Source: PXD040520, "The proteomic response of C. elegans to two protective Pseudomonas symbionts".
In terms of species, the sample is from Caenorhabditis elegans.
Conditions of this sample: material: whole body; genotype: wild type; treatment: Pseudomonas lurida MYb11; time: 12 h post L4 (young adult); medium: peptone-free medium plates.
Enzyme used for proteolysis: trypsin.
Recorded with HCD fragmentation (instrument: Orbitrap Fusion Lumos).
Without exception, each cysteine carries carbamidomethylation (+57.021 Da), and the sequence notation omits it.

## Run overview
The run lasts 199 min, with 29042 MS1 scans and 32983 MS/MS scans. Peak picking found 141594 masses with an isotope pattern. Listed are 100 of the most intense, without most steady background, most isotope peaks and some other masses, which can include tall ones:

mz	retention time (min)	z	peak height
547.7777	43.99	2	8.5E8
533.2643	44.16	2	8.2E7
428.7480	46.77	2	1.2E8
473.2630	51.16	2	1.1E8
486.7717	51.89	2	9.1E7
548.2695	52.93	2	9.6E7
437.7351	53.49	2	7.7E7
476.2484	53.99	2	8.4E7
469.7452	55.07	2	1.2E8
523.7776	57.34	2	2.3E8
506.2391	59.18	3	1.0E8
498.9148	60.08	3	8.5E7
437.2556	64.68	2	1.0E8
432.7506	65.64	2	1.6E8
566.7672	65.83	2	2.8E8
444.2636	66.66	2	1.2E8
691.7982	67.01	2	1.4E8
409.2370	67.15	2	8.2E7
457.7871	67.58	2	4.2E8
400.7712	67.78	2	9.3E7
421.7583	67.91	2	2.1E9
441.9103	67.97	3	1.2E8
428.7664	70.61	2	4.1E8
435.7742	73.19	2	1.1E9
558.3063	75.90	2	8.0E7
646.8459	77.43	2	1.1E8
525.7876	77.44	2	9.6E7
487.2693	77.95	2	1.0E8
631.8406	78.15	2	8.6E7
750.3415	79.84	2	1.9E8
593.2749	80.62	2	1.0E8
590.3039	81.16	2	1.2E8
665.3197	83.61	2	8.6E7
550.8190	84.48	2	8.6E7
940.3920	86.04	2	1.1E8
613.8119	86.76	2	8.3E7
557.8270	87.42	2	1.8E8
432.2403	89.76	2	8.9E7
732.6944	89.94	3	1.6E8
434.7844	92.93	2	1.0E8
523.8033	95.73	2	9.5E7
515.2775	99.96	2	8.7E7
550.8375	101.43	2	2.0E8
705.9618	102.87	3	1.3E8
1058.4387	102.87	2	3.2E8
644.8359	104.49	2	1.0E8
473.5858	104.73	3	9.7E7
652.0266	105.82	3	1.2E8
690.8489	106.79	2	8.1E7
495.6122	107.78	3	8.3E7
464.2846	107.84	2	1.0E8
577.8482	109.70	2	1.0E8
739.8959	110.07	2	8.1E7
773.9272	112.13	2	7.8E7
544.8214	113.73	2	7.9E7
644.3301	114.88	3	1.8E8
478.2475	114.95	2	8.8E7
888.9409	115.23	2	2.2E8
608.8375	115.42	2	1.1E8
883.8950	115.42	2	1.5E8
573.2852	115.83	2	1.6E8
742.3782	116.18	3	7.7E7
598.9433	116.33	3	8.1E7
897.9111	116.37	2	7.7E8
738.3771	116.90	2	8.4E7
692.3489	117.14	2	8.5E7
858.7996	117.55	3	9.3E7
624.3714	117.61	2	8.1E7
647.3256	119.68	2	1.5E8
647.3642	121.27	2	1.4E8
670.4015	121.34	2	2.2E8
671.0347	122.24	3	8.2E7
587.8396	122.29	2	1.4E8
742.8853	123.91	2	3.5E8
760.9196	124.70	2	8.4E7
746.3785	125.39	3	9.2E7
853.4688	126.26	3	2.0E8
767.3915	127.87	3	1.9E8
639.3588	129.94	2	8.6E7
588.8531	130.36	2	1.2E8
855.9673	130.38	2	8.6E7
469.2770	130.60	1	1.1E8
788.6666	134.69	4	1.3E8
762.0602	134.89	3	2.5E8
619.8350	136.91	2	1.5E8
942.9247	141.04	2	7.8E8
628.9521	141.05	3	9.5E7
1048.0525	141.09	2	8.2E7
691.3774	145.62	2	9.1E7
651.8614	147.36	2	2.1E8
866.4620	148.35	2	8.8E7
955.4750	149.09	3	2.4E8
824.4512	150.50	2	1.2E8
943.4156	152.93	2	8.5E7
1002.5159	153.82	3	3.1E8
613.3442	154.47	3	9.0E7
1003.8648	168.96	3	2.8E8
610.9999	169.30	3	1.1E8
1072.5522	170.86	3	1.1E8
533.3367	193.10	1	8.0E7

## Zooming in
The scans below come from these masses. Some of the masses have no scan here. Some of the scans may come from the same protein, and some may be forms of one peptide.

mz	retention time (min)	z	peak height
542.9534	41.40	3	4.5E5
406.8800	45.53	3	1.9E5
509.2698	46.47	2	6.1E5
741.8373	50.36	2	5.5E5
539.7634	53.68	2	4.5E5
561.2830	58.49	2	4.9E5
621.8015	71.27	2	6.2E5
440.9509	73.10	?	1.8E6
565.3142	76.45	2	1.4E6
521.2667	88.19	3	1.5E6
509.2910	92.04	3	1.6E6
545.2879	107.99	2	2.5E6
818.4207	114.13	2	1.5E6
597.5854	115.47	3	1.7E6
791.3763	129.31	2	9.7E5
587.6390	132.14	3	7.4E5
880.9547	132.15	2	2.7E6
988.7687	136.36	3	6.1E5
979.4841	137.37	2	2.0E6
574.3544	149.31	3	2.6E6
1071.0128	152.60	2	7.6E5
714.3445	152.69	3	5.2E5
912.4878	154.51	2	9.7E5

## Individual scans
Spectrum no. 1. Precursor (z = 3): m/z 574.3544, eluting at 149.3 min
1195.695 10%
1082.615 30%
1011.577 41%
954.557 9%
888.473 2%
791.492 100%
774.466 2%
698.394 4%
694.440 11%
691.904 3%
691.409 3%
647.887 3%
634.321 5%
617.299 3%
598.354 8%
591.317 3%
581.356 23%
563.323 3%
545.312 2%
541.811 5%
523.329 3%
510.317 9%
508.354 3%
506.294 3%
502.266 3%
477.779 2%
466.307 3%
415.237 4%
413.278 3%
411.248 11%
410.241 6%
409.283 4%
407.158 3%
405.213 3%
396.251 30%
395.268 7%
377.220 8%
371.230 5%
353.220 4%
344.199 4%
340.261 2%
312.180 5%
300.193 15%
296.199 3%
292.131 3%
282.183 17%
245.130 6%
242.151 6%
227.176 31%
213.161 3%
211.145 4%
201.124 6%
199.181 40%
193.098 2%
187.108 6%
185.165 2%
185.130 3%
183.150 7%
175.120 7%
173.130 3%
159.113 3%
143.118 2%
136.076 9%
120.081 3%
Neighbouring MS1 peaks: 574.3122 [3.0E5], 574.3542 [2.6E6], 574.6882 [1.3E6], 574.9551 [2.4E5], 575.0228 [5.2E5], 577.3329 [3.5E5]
Peak assignments: 175.120 [y1]; 312.180 [y2]; 411.248 [y3]; 510.317 [y4]; 581.356 [y5]; 694.440 [y6]; 791.492 [y7]; 396.251 [y7^2]; 954.557 [y8]; 477.779 [y8^2]; 1011.577 [y9]; 506.294 [y9^2]; 1082.615 [y10]; 541.811 [y10^2]; 1195.695 [y11]; 598.354 [y11^2]; 647.887 [y12^2]; 691.409 [y13^2]; 227.176 [b2]; 340.261 [b3]; 774.466 [y7-17]; 409.283 [b4-18]; 508.354 [b5-18]; 199.181 [a2]; 159.113 [int SV-28]; 173.130 [int IS-28]; 183.150 [int PL-28]; 185.130 [int LA]; 185.165 [int VL-28]; 187.108 [int SV]; 201.124 [int IS]; 211.145 [int PL]; 213.161 [int VL]; 242.151 [int LAG]; 282.183 [int PLA]; 292.131 [int AGY]; 300.193 [int ISV]; 371.230 [int SVLA]; 405.213 [int LAGY]; 413.278 [int LISV]; 136.076 [Imm-Y]
Likeliest peptide: LLISVLAGYPLAVVHR
ID confidence: confident, 99%
From: Lysophospholipid acyltransferase 5 (mboa-6, O01925)

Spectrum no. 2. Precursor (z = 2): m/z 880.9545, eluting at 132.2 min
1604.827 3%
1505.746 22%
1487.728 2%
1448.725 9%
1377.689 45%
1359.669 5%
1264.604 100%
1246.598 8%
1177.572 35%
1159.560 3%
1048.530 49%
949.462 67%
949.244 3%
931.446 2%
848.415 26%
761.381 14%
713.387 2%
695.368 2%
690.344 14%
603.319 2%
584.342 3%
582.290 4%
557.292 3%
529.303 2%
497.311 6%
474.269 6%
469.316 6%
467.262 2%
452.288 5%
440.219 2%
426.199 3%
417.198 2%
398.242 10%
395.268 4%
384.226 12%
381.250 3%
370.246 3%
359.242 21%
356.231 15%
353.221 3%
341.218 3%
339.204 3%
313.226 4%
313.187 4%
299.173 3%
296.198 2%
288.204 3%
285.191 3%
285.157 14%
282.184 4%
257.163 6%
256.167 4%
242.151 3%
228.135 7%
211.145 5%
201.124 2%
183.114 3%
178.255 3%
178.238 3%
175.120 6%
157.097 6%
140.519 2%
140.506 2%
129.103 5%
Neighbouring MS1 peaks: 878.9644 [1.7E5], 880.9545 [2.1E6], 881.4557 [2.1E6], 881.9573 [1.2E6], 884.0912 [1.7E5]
Peak assignments: 175.120 [y1]; 288.204 [y2]; 359.242 [y3]; 474.269 [y4]; 690.344 [y6]; 761.381 [y7]; 848.415 [y8]; 949.462 [y9]; 1048.530 [y10]; 1177.572 [y11]; 1264.604 [y12]; 1377.689 [y13]; 1448.725 [y14]; 1505.746 [y15]; 1604.827 [y16]; 157.097 [b2]; 256.167 [b3]; 313.187 [b4]; 384.226 [b5]; 497.311 [b6]; 584.342 [b7]; 713.387 [b8]; 931.446 [y9-18]; 1159.560 [y11-18]; 1246.598 [y12-18]; 1359.669 [y13-18]; 1487.728 [y15-18]; 695.368 [b8-18]; 129.103 [a2]; 285.191 [a4]; 356.231 [a5]; 469.316 [a6]; 183.114 [int LS-18]; 201.124 [int LS]; 228.135 [int VGA]; 242.151 [int GAL]; 341.218 [int VGAL]; 417.198 [int SEVT]
Likeliest peptide: GVVGALSEVTSASEDALR
ID confidence: confident, 99%
From: Lysophospholipid acyltransferase 5 (mboa-6, O01925)

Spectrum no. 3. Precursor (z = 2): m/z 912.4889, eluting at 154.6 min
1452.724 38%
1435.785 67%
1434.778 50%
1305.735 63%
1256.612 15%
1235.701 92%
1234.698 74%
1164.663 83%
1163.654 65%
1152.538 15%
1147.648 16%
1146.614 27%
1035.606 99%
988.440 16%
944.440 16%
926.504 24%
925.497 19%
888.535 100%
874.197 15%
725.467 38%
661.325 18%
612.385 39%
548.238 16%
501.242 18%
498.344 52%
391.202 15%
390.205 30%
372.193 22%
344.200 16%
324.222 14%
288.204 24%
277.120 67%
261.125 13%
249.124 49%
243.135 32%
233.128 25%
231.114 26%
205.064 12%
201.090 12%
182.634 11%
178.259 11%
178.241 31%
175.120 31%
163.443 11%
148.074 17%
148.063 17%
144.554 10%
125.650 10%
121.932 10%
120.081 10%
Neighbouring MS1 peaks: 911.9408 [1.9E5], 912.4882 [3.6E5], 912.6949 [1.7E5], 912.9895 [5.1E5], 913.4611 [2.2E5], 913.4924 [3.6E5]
Peak assignments: 175.120 [y1]; 288.204 [y2]; 498.344 [y4]; 612.385 [y5]; 725.467 [y6]; 888.535 [y7]; 1035.606 [y8]; 1163.654 [y9]; 1234.698 [y10]; 1305.735 [y11]; 1434.778 [y12]; 277.120 [b2]; 390.205 [b3]; 661.325 [b6]; 372.193 [b3-18]; 501.242 [b4-18]; 249.124 [a2]; 201.090 [int EA]; 243.135 [int IE]; 391.202 [int YIN]; 120.081 [Imm-F]; 1164.663 [y9+i]; 1235.701 [y10+i]; 1435.785 [y12+i]
Likeliest peptide: EFIEAAQFYINPILR
ID confidence: confident, 99%
From: Adenylyl cyclase-associated protein (cas-1, H2L023)

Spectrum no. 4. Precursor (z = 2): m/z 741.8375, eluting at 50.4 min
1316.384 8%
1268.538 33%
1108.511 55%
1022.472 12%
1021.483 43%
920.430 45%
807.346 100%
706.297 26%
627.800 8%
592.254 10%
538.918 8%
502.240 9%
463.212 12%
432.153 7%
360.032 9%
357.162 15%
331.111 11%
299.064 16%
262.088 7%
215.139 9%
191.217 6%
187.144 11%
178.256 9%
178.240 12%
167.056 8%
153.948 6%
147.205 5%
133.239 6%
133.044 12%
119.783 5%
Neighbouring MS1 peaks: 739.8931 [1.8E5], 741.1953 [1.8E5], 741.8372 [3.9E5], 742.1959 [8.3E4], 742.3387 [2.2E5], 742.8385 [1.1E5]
Peak assignments: 463.212 [y3]; 592.254 [y4]; 706.297 [y5]; 807.346 [y6]; 920.430 [y7]; 1021.483 [y8]; 1108.511 [y9]; 1268.538 [y10]; 215.139 [b2]; 502.240 [y8-18^2]; 357.162 [b3-18]; 187.144 [a2]; 262.088 [int TC]; 133.044 [Imm-C(cam)]
Likeliest peptide: LTCSTITNEQCR
ID confidence: confident, 99%
From: ShKT domain-containing protein (phat-7, O16226)

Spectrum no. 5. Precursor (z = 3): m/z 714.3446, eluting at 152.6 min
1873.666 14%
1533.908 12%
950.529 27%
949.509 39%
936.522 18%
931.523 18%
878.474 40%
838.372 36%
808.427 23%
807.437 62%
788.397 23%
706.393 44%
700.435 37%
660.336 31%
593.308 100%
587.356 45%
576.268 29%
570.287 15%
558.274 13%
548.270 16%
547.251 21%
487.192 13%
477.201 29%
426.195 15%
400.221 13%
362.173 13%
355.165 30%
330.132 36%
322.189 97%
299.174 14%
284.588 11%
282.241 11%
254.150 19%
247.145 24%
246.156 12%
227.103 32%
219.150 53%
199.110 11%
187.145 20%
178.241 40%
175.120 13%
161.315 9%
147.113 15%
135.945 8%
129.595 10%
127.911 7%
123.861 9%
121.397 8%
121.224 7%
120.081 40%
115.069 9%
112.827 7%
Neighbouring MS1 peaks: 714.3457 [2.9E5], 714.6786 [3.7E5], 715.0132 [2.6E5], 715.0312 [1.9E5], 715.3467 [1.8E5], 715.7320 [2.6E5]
Peak assignments: 175.120 [y1]; 322.189 [y2]; 593.308 [y5]; 706.393 [y6]; 807.437 [y7]; 878.474 [y8]; 949.509 [y9]; 247.145 [b2]; 362.173 [b3]; 477.201 [b4]; 576.268 [b5]; 838.372 [b7]; 219.150 [a2]; 548.270 [a5]; 199.110 [int PE-28]; 227.103 [int PE]; 330.132 [int VDD]; 355.165 [int PEQ]; 120.081 [Imm-F]
Likeliest peptide: FVDDVFDPEQAATIGVDFR
ID confidence: confident, 99%
From: Ras-related protein Rab-18 (rab-18, Q8MXS1)

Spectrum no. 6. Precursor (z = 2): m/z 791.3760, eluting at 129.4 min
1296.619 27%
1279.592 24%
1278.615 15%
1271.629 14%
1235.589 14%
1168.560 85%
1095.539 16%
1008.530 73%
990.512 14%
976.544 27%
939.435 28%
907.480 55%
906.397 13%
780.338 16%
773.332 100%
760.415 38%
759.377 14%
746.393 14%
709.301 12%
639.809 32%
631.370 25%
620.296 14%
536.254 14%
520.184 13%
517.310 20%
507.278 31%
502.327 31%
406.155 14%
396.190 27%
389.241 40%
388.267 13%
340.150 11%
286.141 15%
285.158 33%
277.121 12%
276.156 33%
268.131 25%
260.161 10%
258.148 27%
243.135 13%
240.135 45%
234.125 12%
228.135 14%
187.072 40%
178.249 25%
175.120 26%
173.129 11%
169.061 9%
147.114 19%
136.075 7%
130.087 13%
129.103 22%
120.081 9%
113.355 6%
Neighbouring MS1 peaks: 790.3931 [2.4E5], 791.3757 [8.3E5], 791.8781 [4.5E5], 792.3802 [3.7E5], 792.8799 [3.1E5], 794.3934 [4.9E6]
Peak assignments: 147.114 [y1]; 276.156 [y2]; 389.241 [y3]; 502.327 [y4]; 631.370 [y5]; 760.415 [y6]; 907.480 [y7]; 1008.530 [y8]; 1168.560 [y9]; 1296.619 [y10]; 187.072 [b2]; 286.141 [b3]; 129.103 [y1-18]; 130.087 [y1-17]; 990.512 [y8-18]; 1278.615 [y10-18]; 1279.592 [y10-17]; 639.809 [y10-18^2]; 169.061 [b2-18]; 268.131 [b3-18]; 396.190 [b4-18]; 258.148 [a3]; 228.135 [int VQ]; 243.135 [int EL]; 277.121 [int FE]; 285.158 [int GVQ]; 120.081 [Imm-F]
Likeliest peptide: EGVQCTFEELIEK
ID confidence: confident, 99%
From: Ras-related protein Rab-18 (rab-18, Q8MXS1)

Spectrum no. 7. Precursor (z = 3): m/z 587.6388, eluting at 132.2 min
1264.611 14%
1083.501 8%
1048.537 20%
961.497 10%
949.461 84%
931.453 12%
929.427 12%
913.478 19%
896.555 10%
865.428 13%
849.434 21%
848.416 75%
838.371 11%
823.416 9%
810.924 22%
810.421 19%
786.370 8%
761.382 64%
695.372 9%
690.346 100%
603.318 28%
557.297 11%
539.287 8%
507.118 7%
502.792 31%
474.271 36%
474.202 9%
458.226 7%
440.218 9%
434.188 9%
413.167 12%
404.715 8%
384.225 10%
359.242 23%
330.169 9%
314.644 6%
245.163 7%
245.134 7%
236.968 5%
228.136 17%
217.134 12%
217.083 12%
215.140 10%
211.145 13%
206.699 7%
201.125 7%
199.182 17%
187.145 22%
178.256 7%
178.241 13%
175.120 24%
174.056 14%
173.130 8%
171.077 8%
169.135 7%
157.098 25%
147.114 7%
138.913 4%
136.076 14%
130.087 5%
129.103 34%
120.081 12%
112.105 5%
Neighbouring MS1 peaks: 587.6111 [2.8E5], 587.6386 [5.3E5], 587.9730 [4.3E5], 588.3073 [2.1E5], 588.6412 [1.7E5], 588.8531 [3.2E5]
Same neutral mass as scan 2, in a different charge state and at about the same time. Shared peaks include that scan's y3, y4, y6, y7, y8, y9, y10 and y12.
Peak assignments: 175.120 [y1]; 359.242 [y3]; 474.271 [y4]; 603.318 [y5]; 690.346 [y6]; 761.382 [y7]; 848.416 [y8]; 949.461 [y9]; 1048.537 [y10]; 1264.611 [y12]; 157.098 [b2]; 384.225 [b5]; 931.453 [y9-18]; 695.372 [b8-18]; 129.103 [a2]; 173.130 [int LS-28]; 201.125 [int LS]; 217.083 [int SE]; 228.136 [int VGA]; 330.169 [int LSE]
Likeliest peptide: GVVGALSEVTSASEDALR
ID confidence: confident, 99%
From: Lysophospholipid acyltransferase 5 (mboa-6, O01925)

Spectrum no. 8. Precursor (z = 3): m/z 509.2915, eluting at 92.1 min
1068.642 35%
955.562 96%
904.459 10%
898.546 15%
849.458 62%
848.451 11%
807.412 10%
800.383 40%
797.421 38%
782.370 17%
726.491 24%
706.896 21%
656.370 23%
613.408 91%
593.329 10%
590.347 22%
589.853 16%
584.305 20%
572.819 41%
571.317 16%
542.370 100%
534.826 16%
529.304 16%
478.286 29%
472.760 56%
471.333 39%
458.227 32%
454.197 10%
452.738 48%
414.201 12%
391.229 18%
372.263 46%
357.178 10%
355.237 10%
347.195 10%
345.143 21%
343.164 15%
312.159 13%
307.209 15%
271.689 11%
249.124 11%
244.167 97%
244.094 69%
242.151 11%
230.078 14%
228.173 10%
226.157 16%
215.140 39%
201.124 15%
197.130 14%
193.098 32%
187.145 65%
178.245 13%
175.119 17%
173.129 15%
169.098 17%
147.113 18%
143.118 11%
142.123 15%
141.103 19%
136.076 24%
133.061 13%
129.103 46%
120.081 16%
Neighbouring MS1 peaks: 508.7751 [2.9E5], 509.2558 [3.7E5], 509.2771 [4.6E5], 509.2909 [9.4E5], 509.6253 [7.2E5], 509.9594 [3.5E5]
Peak assignments: 147.113 [y1]; 244.167 [y2]; 372.263 [y3]; 471.333 [y4]; 542.370 [y5]; 271.689 [y5^2]; 613.408 [y6]; 307.209 [y6^2]; 726.491 [y7]; 898.546 [y9]; 955.562 [y10]; 478.286 [y10^2]; 1068.642 [y11]; 534.826 [y11^2]; 656.370 [y13^2]; 706.896 [y14^2]; 215.140 [b2]; 458.227 [b4]; 571.317 [b5]; 800.383 [b8]; 129.103 [y1-18]; 226.157 [y2-18]; 355.237 [y3-17]; 589.853 [y12-18^2]; 590.347 [y12-17^2]; 197.130 [b2-18]; 312.159 [b3-18]; 782.370 [b8-18]; 187.145 [a2]; 228.173 [int VK]; 230.078 [int GGD]; 242.151 [int QL]; 244.094 [int DQ]; 343.164 [int LGGD]; 345.143 [int TDQ]; 357.178 [int DQL]; 414.201 [int DQLG]
Likeliest peptide: LTDQLGGDLAAVKPK
ID confidence: confident, 99%
From: Adenylyl cyclase-associated protein (cas-1, H2L023)

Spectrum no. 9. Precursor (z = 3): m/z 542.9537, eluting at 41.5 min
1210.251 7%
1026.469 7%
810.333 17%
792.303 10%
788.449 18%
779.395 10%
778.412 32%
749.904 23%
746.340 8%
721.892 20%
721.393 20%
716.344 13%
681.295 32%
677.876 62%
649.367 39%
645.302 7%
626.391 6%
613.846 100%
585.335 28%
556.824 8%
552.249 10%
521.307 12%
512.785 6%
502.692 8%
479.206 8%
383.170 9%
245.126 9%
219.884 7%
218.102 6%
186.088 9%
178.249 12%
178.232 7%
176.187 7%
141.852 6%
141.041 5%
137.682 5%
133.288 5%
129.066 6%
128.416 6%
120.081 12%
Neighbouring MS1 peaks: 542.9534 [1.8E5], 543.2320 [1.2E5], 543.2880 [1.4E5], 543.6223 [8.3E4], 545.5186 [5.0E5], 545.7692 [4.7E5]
Peak assignments: 788.449 [y8]; 521.307 [y10^2]; 556.824 [y11^2]; 585.335 [y12^2]; 613.846 [y13^2]; 649.367 [y14^2]; 677.876 [y15^2]; 721.393 [y16^2]; 749.904 [y17^2]; 778.412 [y18^2]; 129.066 [b2]; 186.088 [b3]; 512.785 [y10-17^2]; 383.170 [b6-18]; 721.892 [y16^2+i]
Likeliest peptide: AGGSGAGGAPRPPPPAGPR
ID confidence: confident, 99%
From: Thioredoxin domain-containing protein (CELE_Y55F3AR.2, Q9N357)

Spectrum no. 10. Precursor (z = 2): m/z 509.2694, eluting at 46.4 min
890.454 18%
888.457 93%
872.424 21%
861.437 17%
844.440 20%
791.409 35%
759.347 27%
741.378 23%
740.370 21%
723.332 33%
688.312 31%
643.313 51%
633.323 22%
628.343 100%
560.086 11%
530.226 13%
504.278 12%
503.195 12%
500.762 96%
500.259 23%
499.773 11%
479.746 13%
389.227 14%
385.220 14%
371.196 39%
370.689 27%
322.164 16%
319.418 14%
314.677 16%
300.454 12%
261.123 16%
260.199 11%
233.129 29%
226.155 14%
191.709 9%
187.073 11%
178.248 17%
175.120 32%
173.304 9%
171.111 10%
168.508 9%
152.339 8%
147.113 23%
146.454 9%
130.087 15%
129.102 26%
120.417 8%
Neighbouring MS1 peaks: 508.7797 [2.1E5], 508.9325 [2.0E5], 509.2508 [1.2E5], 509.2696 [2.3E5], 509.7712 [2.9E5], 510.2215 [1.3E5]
Peak assignments: 175.120 [y1]; 504.278 [y4]; 633.323 [y5]; 861.437 [y7]; 385.220 [b3]; 643.313 [b5]; 500.259 [prec-18^2]; 500.762 [prec-17^2]
Likeliest peptide: RLDEELSR
ID confidence: confident, 98%
From: Non-muscle myosin heavy chain II (nmy-2, Q22869)

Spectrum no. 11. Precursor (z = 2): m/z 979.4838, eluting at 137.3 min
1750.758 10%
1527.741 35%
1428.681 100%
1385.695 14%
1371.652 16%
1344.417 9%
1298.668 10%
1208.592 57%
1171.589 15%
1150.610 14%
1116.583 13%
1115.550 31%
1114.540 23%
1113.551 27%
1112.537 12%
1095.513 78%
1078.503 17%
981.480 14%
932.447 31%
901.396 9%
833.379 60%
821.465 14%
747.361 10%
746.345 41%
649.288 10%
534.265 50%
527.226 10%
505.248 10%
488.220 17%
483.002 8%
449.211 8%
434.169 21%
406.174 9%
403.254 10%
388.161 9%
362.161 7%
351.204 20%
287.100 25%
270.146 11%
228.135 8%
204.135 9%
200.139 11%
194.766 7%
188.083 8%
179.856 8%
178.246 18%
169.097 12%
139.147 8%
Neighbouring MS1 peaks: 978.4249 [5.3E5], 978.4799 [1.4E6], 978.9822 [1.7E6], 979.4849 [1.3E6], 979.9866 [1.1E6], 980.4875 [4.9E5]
Peak assignments: nothing assigned
Likeliest peptide: unidentified

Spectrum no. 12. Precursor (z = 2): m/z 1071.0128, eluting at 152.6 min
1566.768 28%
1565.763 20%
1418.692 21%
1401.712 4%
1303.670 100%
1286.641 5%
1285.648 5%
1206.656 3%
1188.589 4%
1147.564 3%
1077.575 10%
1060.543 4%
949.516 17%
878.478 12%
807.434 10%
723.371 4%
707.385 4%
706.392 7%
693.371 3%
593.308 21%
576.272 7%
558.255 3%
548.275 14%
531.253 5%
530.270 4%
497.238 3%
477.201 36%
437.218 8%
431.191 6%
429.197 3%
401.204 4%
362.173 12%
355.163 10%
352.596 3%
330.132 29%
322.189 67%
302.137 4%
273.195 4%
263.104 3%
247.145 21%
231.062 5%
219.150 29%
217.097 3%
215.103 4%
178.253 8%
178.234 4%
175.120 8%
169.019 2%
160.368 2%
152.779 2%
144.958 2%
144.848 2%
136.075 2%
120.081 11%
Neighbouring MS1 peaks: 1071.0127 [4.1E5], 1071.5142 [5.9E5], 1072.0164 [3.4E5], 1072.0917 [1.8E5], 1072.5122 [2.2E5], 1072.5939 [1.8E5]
Same neutral mass as scan 5, at another charge and at about the same time. Shared peaks include that scan's b5, y1, y2, y5, y6, y7, y8 and y9.
Peak assignments: 175.120 [y1]; 322.189 [y2]; 437.218 [y3]; 593.308 [y5]; 706.392 [y6]; 807.434 [y7]; 878.478 [y8]; 949.516 [y9]; 1077.575 [y10]; 1303.670 [y12]; 1418.692 [y13]; 1565.763 [y14]; 247.145 [b2]; 362.173 [b3]; 477.201 [b4]; 576.272 [b5]; 1060.543 [y10-17]; 1286.641 [y12-17]; 558.255 [b5-18]; 219.150 [a2]; 548.275 [a5]; 215.103 [int VD]; 231.062 [int DD]; 263.104 [int FD]; 330.132 [int VDD]; 355.163 [int PEQ]; 429.197 [int VDDV]; 497.238 [int PEQAA]; 120.081 [Imm-F]; 1566.768 [y14+i]
Likeliest peptide: FVDDVFDPEQAATIGVDFR
ID confidence: confident, 99%
From: Ras-related protein Rab-18 (rab-18, Q8MXS1)

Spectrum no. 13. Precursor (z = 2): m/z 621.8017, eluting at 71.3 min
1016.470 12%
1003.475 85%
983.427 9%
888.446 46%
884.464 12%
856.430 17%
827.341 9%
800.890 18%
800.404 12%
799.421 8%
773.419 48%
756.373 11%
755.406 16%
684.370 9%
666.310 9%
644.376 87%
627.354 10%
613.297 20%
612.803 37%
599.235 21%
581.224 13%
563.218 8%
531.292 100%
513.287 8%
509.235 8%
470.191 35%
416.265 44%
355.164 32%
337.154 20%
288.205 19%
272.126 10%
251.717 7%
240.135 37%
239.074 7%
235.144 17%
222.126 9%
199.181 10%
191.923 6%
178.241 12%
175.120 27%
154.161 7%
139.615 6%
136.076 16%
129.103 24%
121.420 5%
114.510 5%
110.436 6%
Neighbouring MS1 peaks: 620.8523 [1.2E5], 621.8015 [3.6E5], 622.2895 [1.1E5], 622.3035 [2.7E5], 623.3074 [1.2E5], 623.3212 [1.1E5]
Peak assignments: 175.120 [y1]; 288.205 [y2]; 416.265 [y3]; 531.292 [y4]; 644.376 [y5]; 773.419 [y6]; 888.446 [y7]; 1003.475 [y8]; 240.135 [b2]; 355.164 [b3]; 470.191 [b4]; 599.235 [b5]; 827.341 [b7]; 627.354 [y5-17]; 755.406 [y6-18]; 222.126 [b2-18]; 337.154 [b3-18]; 581.224 [b5-18]; 612.803 [prec-18^2]; 613.297 [prec-17^2]
Likeliest peptide: (-17.03)-QKDDEIDQLR
ID confidence: confident, 99%
From: Non-muscle myosin heavy chain II (nmy-2, Q22869)

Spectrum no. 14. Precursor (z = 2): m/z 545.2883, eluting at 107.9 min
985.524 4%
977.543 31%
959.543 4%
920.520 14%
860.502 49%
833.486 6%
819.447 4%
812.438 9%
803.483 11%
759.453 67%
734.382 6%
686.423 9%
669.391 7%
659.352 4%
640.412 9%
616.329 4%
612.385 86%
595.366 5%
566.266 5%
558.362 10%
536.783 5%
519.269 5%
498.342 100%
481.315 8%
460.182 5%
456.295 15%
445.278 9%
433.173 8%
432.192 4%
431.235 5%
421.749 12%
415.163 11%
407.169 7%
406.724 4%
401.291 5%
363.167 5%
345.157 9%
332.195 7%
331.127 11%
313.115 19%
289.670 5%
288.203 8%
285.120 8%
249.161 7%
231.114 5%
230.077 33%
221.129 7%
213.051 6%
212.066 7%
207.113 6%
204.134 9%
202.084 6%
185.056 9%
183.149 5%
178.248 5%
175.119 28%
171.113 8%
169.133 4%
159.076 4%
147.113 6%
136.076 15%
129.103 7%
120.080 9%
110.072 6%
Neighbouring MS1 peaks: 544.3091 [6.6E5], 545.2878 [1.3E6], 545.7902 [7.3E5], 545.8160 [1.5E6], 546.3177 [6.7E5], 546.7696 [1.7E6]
Peak assignments: 175.119 [y1]; 288.203 [y2]; 401.291 [y3]; 498.342 [y4]; 612.385 [y5]; 759.453 [y6]; 860.502 [y7]; 230.077 [b2]; 331.127 [b3]; 481.315 [y4-17]; 595.366 [y5-17]; 421.749 [y7-18^2]; 212.066 [b2-18]; 213.051 [b2-17]; 313.115 [b3-18]; 460.182 [b4-18]; 202.084 [a2]; 536.783 [prec-17^2]; 345.157 [int NTF-18]; 363.167 [int NTF]; 120.080 [Imm-F]
Likeliest peptide: DNTFNPLIR
ID confidence: confident, 99%
From: Probable histone-binding protein lin-53 (lin-53, P90916)
Likely also present: IGSFQLLQGK/2 at m/z 545.82, with 147.113 [y1]; 171.113 [b2]; 204.134 [y2]; 332.195 [y3]; 445.278 [y4]; 558.362 [y5]; 686.423 [y6]; 833.486 [y7]; 920.520 [y8]; 977.543 [y9]

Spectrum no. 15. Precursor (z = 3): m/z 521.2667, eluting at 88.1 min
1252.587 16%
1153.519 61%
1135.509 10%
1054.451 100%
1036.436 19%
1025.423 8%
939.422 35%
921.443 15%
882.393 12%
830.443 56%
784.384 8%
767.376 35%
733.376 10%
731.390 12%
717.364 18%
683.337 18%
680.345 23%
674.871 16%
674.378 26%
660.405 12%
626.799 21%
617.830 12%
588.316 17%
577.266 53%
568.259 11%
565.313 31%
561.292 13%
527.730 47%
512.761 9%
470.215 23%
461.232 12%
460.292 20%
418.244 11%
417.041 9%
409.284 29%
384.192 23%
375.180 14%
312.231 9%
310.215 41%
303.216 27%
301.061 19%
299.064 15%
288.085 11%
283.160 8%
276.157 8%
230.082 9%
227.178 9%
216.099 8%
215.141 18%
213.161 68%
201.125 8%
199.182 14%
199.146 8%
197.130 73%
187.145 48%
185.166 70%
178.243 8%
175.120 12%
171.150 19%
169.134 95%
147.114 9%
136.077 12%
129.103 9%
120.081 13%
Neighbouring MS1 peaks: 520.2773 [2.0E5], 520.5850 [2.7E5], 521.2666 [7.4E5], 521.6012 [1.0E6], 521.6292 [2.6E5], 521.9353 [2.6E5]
Peak assignments: 147.114 [y1]; 303.216 [y2]; 418.244 [y3]; 565.313 [y4]; 283.160 [y4^2]; 680.345 [y5]; 767.376 [y6]; 384.192 [y6^2]; 882.393 [y7]; 939.422 [y8]; 470.215 [y8^2]; 1054.451 [y9]; 527.730 [y9^2]; 1153.519 [y10]; 577.266 [y10^2]; 1252.587 [y11]; 626.799 [y11^2]; 683.337 [y12^2]; 197.130 [b2]; 310.215 [b3]; 409.284 [b4]; 129.103 [y1-18]; 1036.436 [y9-18]; 1135.509 [y10-18]; 568.259 [y10-18^2]; 169.134 [a2]; 171.150 [int VV-28]; 185.166 [int VI-28]; 199.146 [int VV]; 213.161 [int VI]; 288.085 [int N(+0.98)GD]; 312.231 [int VIV]; 120.081 [Imm-F]
Likeliest peptide: PVIVVN(+0.98)GDSDFDRK
ID confidence: confident, 99%
From: Thioredoxin domain-containing protein (CELE_Y55F3AR.2, Q9N357)

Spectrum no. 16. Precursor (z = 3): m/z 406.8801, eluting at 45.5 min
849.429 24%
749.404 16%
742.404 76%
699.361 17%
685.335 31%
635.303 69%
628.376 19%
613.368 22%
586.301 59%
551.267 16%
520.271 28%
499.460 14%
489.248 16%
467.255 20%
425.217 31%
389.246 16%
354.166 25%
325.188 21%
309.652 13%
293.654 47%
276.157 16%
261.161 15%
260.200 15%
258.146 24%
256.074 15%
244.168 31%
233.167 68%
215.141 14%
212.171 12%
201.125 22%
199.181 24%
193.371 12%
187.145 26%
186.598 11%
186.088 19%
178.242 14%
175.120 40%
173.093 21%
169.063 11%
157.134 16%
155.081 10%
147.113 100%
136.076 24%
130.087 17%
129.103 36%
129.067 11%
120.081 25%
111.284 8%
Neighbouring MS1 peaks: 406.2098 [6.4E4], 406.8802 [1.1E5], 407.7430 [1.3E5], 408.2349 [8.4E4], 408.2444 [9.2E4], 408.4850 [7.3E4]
Peak assignments: 147.113 [y1]; 520.271 [y4]; 849.429 [y7]; 425.217 [y7^2]; 186.088 [b2]; 129.103 [y1-18]; 130.087 [y1-17]; 169.063 [b2-17]
Likeliest peptide: ANAITLDGCRK
ID confidence: confident, 99%
From: C-CAP/cofactor C-like domain-containing protein (cas-2, O02096)

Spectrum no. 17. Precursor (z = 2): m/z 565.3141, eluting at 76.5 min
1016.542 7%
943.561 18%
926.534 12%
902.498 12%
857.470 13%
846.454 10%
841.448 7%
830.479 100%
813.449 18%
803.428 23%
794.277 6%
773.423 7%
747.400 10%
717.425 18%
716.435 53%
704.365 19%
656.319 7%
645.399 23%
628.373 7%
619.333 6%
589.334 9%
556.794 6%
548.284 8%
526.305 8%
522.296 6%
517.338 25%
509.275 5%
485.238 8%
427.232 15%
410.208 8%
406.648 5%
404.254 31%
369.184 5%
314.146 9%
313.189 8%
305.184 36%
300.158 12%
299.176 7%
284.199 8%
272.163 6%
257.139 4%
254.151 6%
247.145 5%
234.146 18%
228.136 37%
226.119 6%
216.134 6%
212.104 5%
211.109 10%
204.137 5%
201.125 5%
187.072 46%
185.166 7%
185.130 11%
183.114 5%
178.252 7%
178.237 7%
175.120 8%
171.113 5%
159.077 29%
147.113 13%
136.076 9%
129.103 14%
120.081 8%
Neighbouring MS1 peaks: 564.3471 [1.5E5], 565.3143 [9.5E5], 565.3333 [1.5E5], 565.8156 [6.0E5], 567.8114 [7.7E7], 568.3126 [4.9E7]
Peak assignments: 147.113 [y1]; 234.146 [y2]; 305.184 [y3]; 404.254 [y4]; 517.338 [y5]; 645.399 [y6]; 716.435 [y7]; 830.479 [y8]; 943.561 [y9]; 187.072 [b2]; 300.158 [b3]; 485.238 [b5]; 129.103 [y1-18]; 216.134 [y2-18]; 628.373 [y6-17]; 813.449 [y8-17]; 926.534 [y9-17]; 159.077 [a2]; 272.163 [a3]; 171.113 [int VA]; 185.130 [int AL]; 228.136 [int LN]; 284.199 [int IVA]; 299.176 [int ALN]; 313.189 [int AQI]; 314.146 [int NAQ]; 427.232 [int LNAQ]
Likeliest peptide: DALNAQIVASK
ID confidence: confident, 99%
From: C-CAP/cofactor C-like domain-containing protein (cas-2, O02096)

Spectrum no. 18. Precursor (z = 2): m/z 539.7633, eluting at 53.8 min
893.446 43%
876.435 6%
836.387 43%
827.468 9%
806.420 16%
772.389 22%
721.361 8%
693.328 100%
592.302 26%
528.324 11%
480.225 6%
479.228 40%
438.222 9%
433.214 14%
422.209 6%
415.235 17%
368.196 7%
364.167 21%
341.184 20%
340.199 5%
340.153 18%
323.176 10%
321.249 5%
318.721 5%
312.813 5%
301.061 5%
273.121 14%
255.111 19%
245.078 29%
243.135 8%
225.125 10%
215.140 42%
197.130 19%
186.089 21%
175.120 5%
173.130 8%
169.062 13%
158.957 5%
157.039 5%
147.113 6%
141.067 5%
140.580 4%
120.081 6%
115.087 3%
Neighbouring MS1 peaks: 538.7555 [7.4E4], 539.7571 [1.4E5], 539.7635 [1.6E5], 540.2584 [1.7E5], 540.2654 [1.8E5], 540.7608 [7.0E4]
Peak assignments: 147.113 [y1]; 364.167 [y3]; 693.328 [y6]; 806.420 [y7]; 893.446 [y8]; 186.089 [b2]; 273.121 [b3]; 772.389 [b8]; 438.222 [y8-18^2]; 169.062 [b2-17]; 255.111 [b3-18]; 368.196 [b4-18]; 197.130 [int IT-18]; 215.140 [int IT]
Likeliest peptide: ANSITLDGCK
ID confidence: confident, 99%
From: Adenylyl cyclase-associated protein (cas-1, H2L023)

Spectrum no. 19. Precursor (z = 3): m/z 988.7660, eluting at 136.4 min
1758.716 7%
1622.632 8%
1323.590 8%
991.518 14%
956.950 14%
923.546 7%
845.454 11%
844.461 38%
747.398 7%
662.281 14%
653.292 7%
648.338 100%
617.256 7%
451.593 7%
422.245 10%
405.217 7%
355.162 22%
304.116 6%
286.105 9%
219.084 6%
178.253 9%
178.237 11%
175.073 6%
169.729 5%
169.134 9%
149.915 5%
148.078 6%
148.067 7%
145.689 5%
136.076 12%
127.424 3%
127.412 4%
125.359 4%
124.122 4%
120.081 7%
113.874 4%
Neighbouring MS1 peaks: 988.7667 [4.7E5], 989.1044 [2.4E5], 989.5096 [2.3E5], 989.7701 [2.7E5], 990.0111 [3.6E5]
Peak assignments: 422.245 [y3]; 648.338 [y5]; 747.398 [y6]; 844.461 [y7]; 991.518 [y8]; 175.073 [b2]; 304.116 [b3]; 662.281 [b6]; 405.217 [y3-17]; 286.105 [b3-18]; 355.162 [int PEQ]; 120.081 [Imm-F]; 136.076 [Imm-Y]
Likeliest peptide: SSEMNISVQTNDDGDYSEFPVPEQFK isolated at M+1
ID confidence: leaning, 75%
Other possibilities: SSEMNISVQTN(+0.98)DDGDYSEFPVPEQFK [doubtful, 10%]
From: Adenylyl cyclase-associated protein (cas-1, H2L023)

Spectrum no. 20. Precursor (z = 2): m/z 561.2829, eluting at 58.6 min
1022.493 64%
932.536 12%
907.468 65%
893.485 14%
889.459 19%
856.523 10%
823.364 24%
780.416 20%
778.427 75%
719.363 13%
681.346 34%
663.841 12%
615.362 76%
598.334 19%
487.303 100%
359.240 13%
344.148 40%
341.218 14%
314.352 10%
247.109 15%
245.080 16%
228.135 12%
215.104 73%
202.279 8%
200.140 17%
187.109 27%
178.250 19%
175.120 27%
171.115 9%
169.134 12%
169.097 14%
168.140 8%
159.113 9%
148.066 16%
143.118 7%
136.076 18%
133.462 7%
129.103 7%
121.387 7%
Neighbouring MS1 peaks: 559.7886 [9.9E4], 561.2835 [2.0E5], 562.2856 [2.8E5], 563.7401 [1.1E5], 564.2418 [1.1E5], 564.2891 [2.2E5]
Peak assignments: 175.120 [y1]; 359.240 [y3]; 487.303 [y5]; 615.362 [y6]; 778.427 [y7]; 907.468 [y8]; 1022.493 [y9]; 215.104 [b2]; 344.148 [b3]; 598.334 [y6-17]; 889.459 [y8-18]; 187.109 [a2]; 245.080 [int DE]; 136.076 [Imm-Y]
Likeliest peptide: VDEYQGAALR
ID confidence: confident, 99%
From: EGF-like domain-containing protein (CELE_Y51H4A.24, A0A077LSK8)

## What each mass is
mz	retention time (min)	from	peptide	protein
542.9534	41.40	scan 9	AGGSGAGGAPRPPPPAGPR	Thioredoxin domain-containing protein (Q9N357)
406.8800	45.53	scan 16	ANAITLDGCRK	cas-2
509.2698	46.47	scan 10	RLDEELSR	nmy-2
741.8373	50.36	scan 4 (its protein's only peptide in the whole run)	LTCSTITNEQCR	phat-7 (rests on one peptide)
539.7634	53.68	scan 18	ANSITLDGCK	cas-1
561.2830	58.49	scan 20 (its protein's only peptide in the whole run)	VDEYQGAALR	EGF-like domain-containing protein (A0A077LSK8) (rests on one peptide)
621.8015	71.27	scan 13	(-17.03)-QKDDEIDQLR	nmy-2
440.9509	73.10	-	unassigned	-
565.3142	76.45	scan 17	DALNAQIVASK	cas-2
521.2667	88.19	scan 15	PVIVVN(+0.98)GDSDFDRK	Thioredoxin domain-containing protein (Q9N357)
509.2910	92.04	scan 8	LTDQLGGDLAAVKPK	cas-1
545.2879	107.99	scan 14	DNTFNPLIR	lin-53
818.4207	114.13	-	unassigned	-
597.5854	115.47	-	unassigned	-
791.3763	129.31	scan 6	EGVQCTFEELIEK	rab-18
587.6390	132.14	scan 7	GVVGALSEVTSASEDALR	mboa-6
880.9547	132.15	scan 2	GVVGALSEVTSASEDALR	mboa-6
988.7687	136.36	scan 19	SSEMNISVQTNDDGDYSEFPVPEQFK isolated at M+1 (uncertain)	cas-1
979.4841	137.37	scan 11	unassigned	-
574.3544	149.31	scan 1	LLISVLAGYPLAVVHR	mboa-6
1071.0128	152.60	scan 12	FVDDVFDPEQAATIGVDFR	rab-18
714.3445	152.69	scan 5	FVDDVFDPEQAATIGVDFR	rab-18
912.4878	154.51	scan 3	EFIEAAQFYINPILR	cas-1

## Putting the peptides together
- Scans 1, 2 and 7: 2 peptides of Lysophospholipid acyltransferase 5 (mboa-6, O01925). These scans cover residues 2-35 of its 473 residues.
- Scans 3, 8, 18 and 19: 4 peptides of Adenylyl cyclase-associated protein (cas-1, H2L023). These scans cover residues 73-87, 168-182, 387-396 and 454-479 of its 495 residues.
- Scans 5, 6 and 12: 2 peptides of Ras-related protein Rab-18 (rab-18, Q8MXS1). These scans cover residues 31-49 and 159-171 of its 203 residues.
- Scans 9 and 15: 2 peptides of Thioredoxin domain-containing protein (CELE_Y55F3AR.2, Q9N357). These scans cover residues 2-15 and 224-242 of its 254 residues.
- Scans 10 and 13: 2 peptides of Non-muscle myosin heavy chain II (nmy-2, Q22869). These scans cover residues 6-15 and 1544-1551 of its 2003 residues.
- Scans 16 and 17: 2 peptides of C-CAP/cofactor C-like domain-containing protein (cas-2, O02096). These scans cover residues 348-358 and 404-414 of its 457 residues.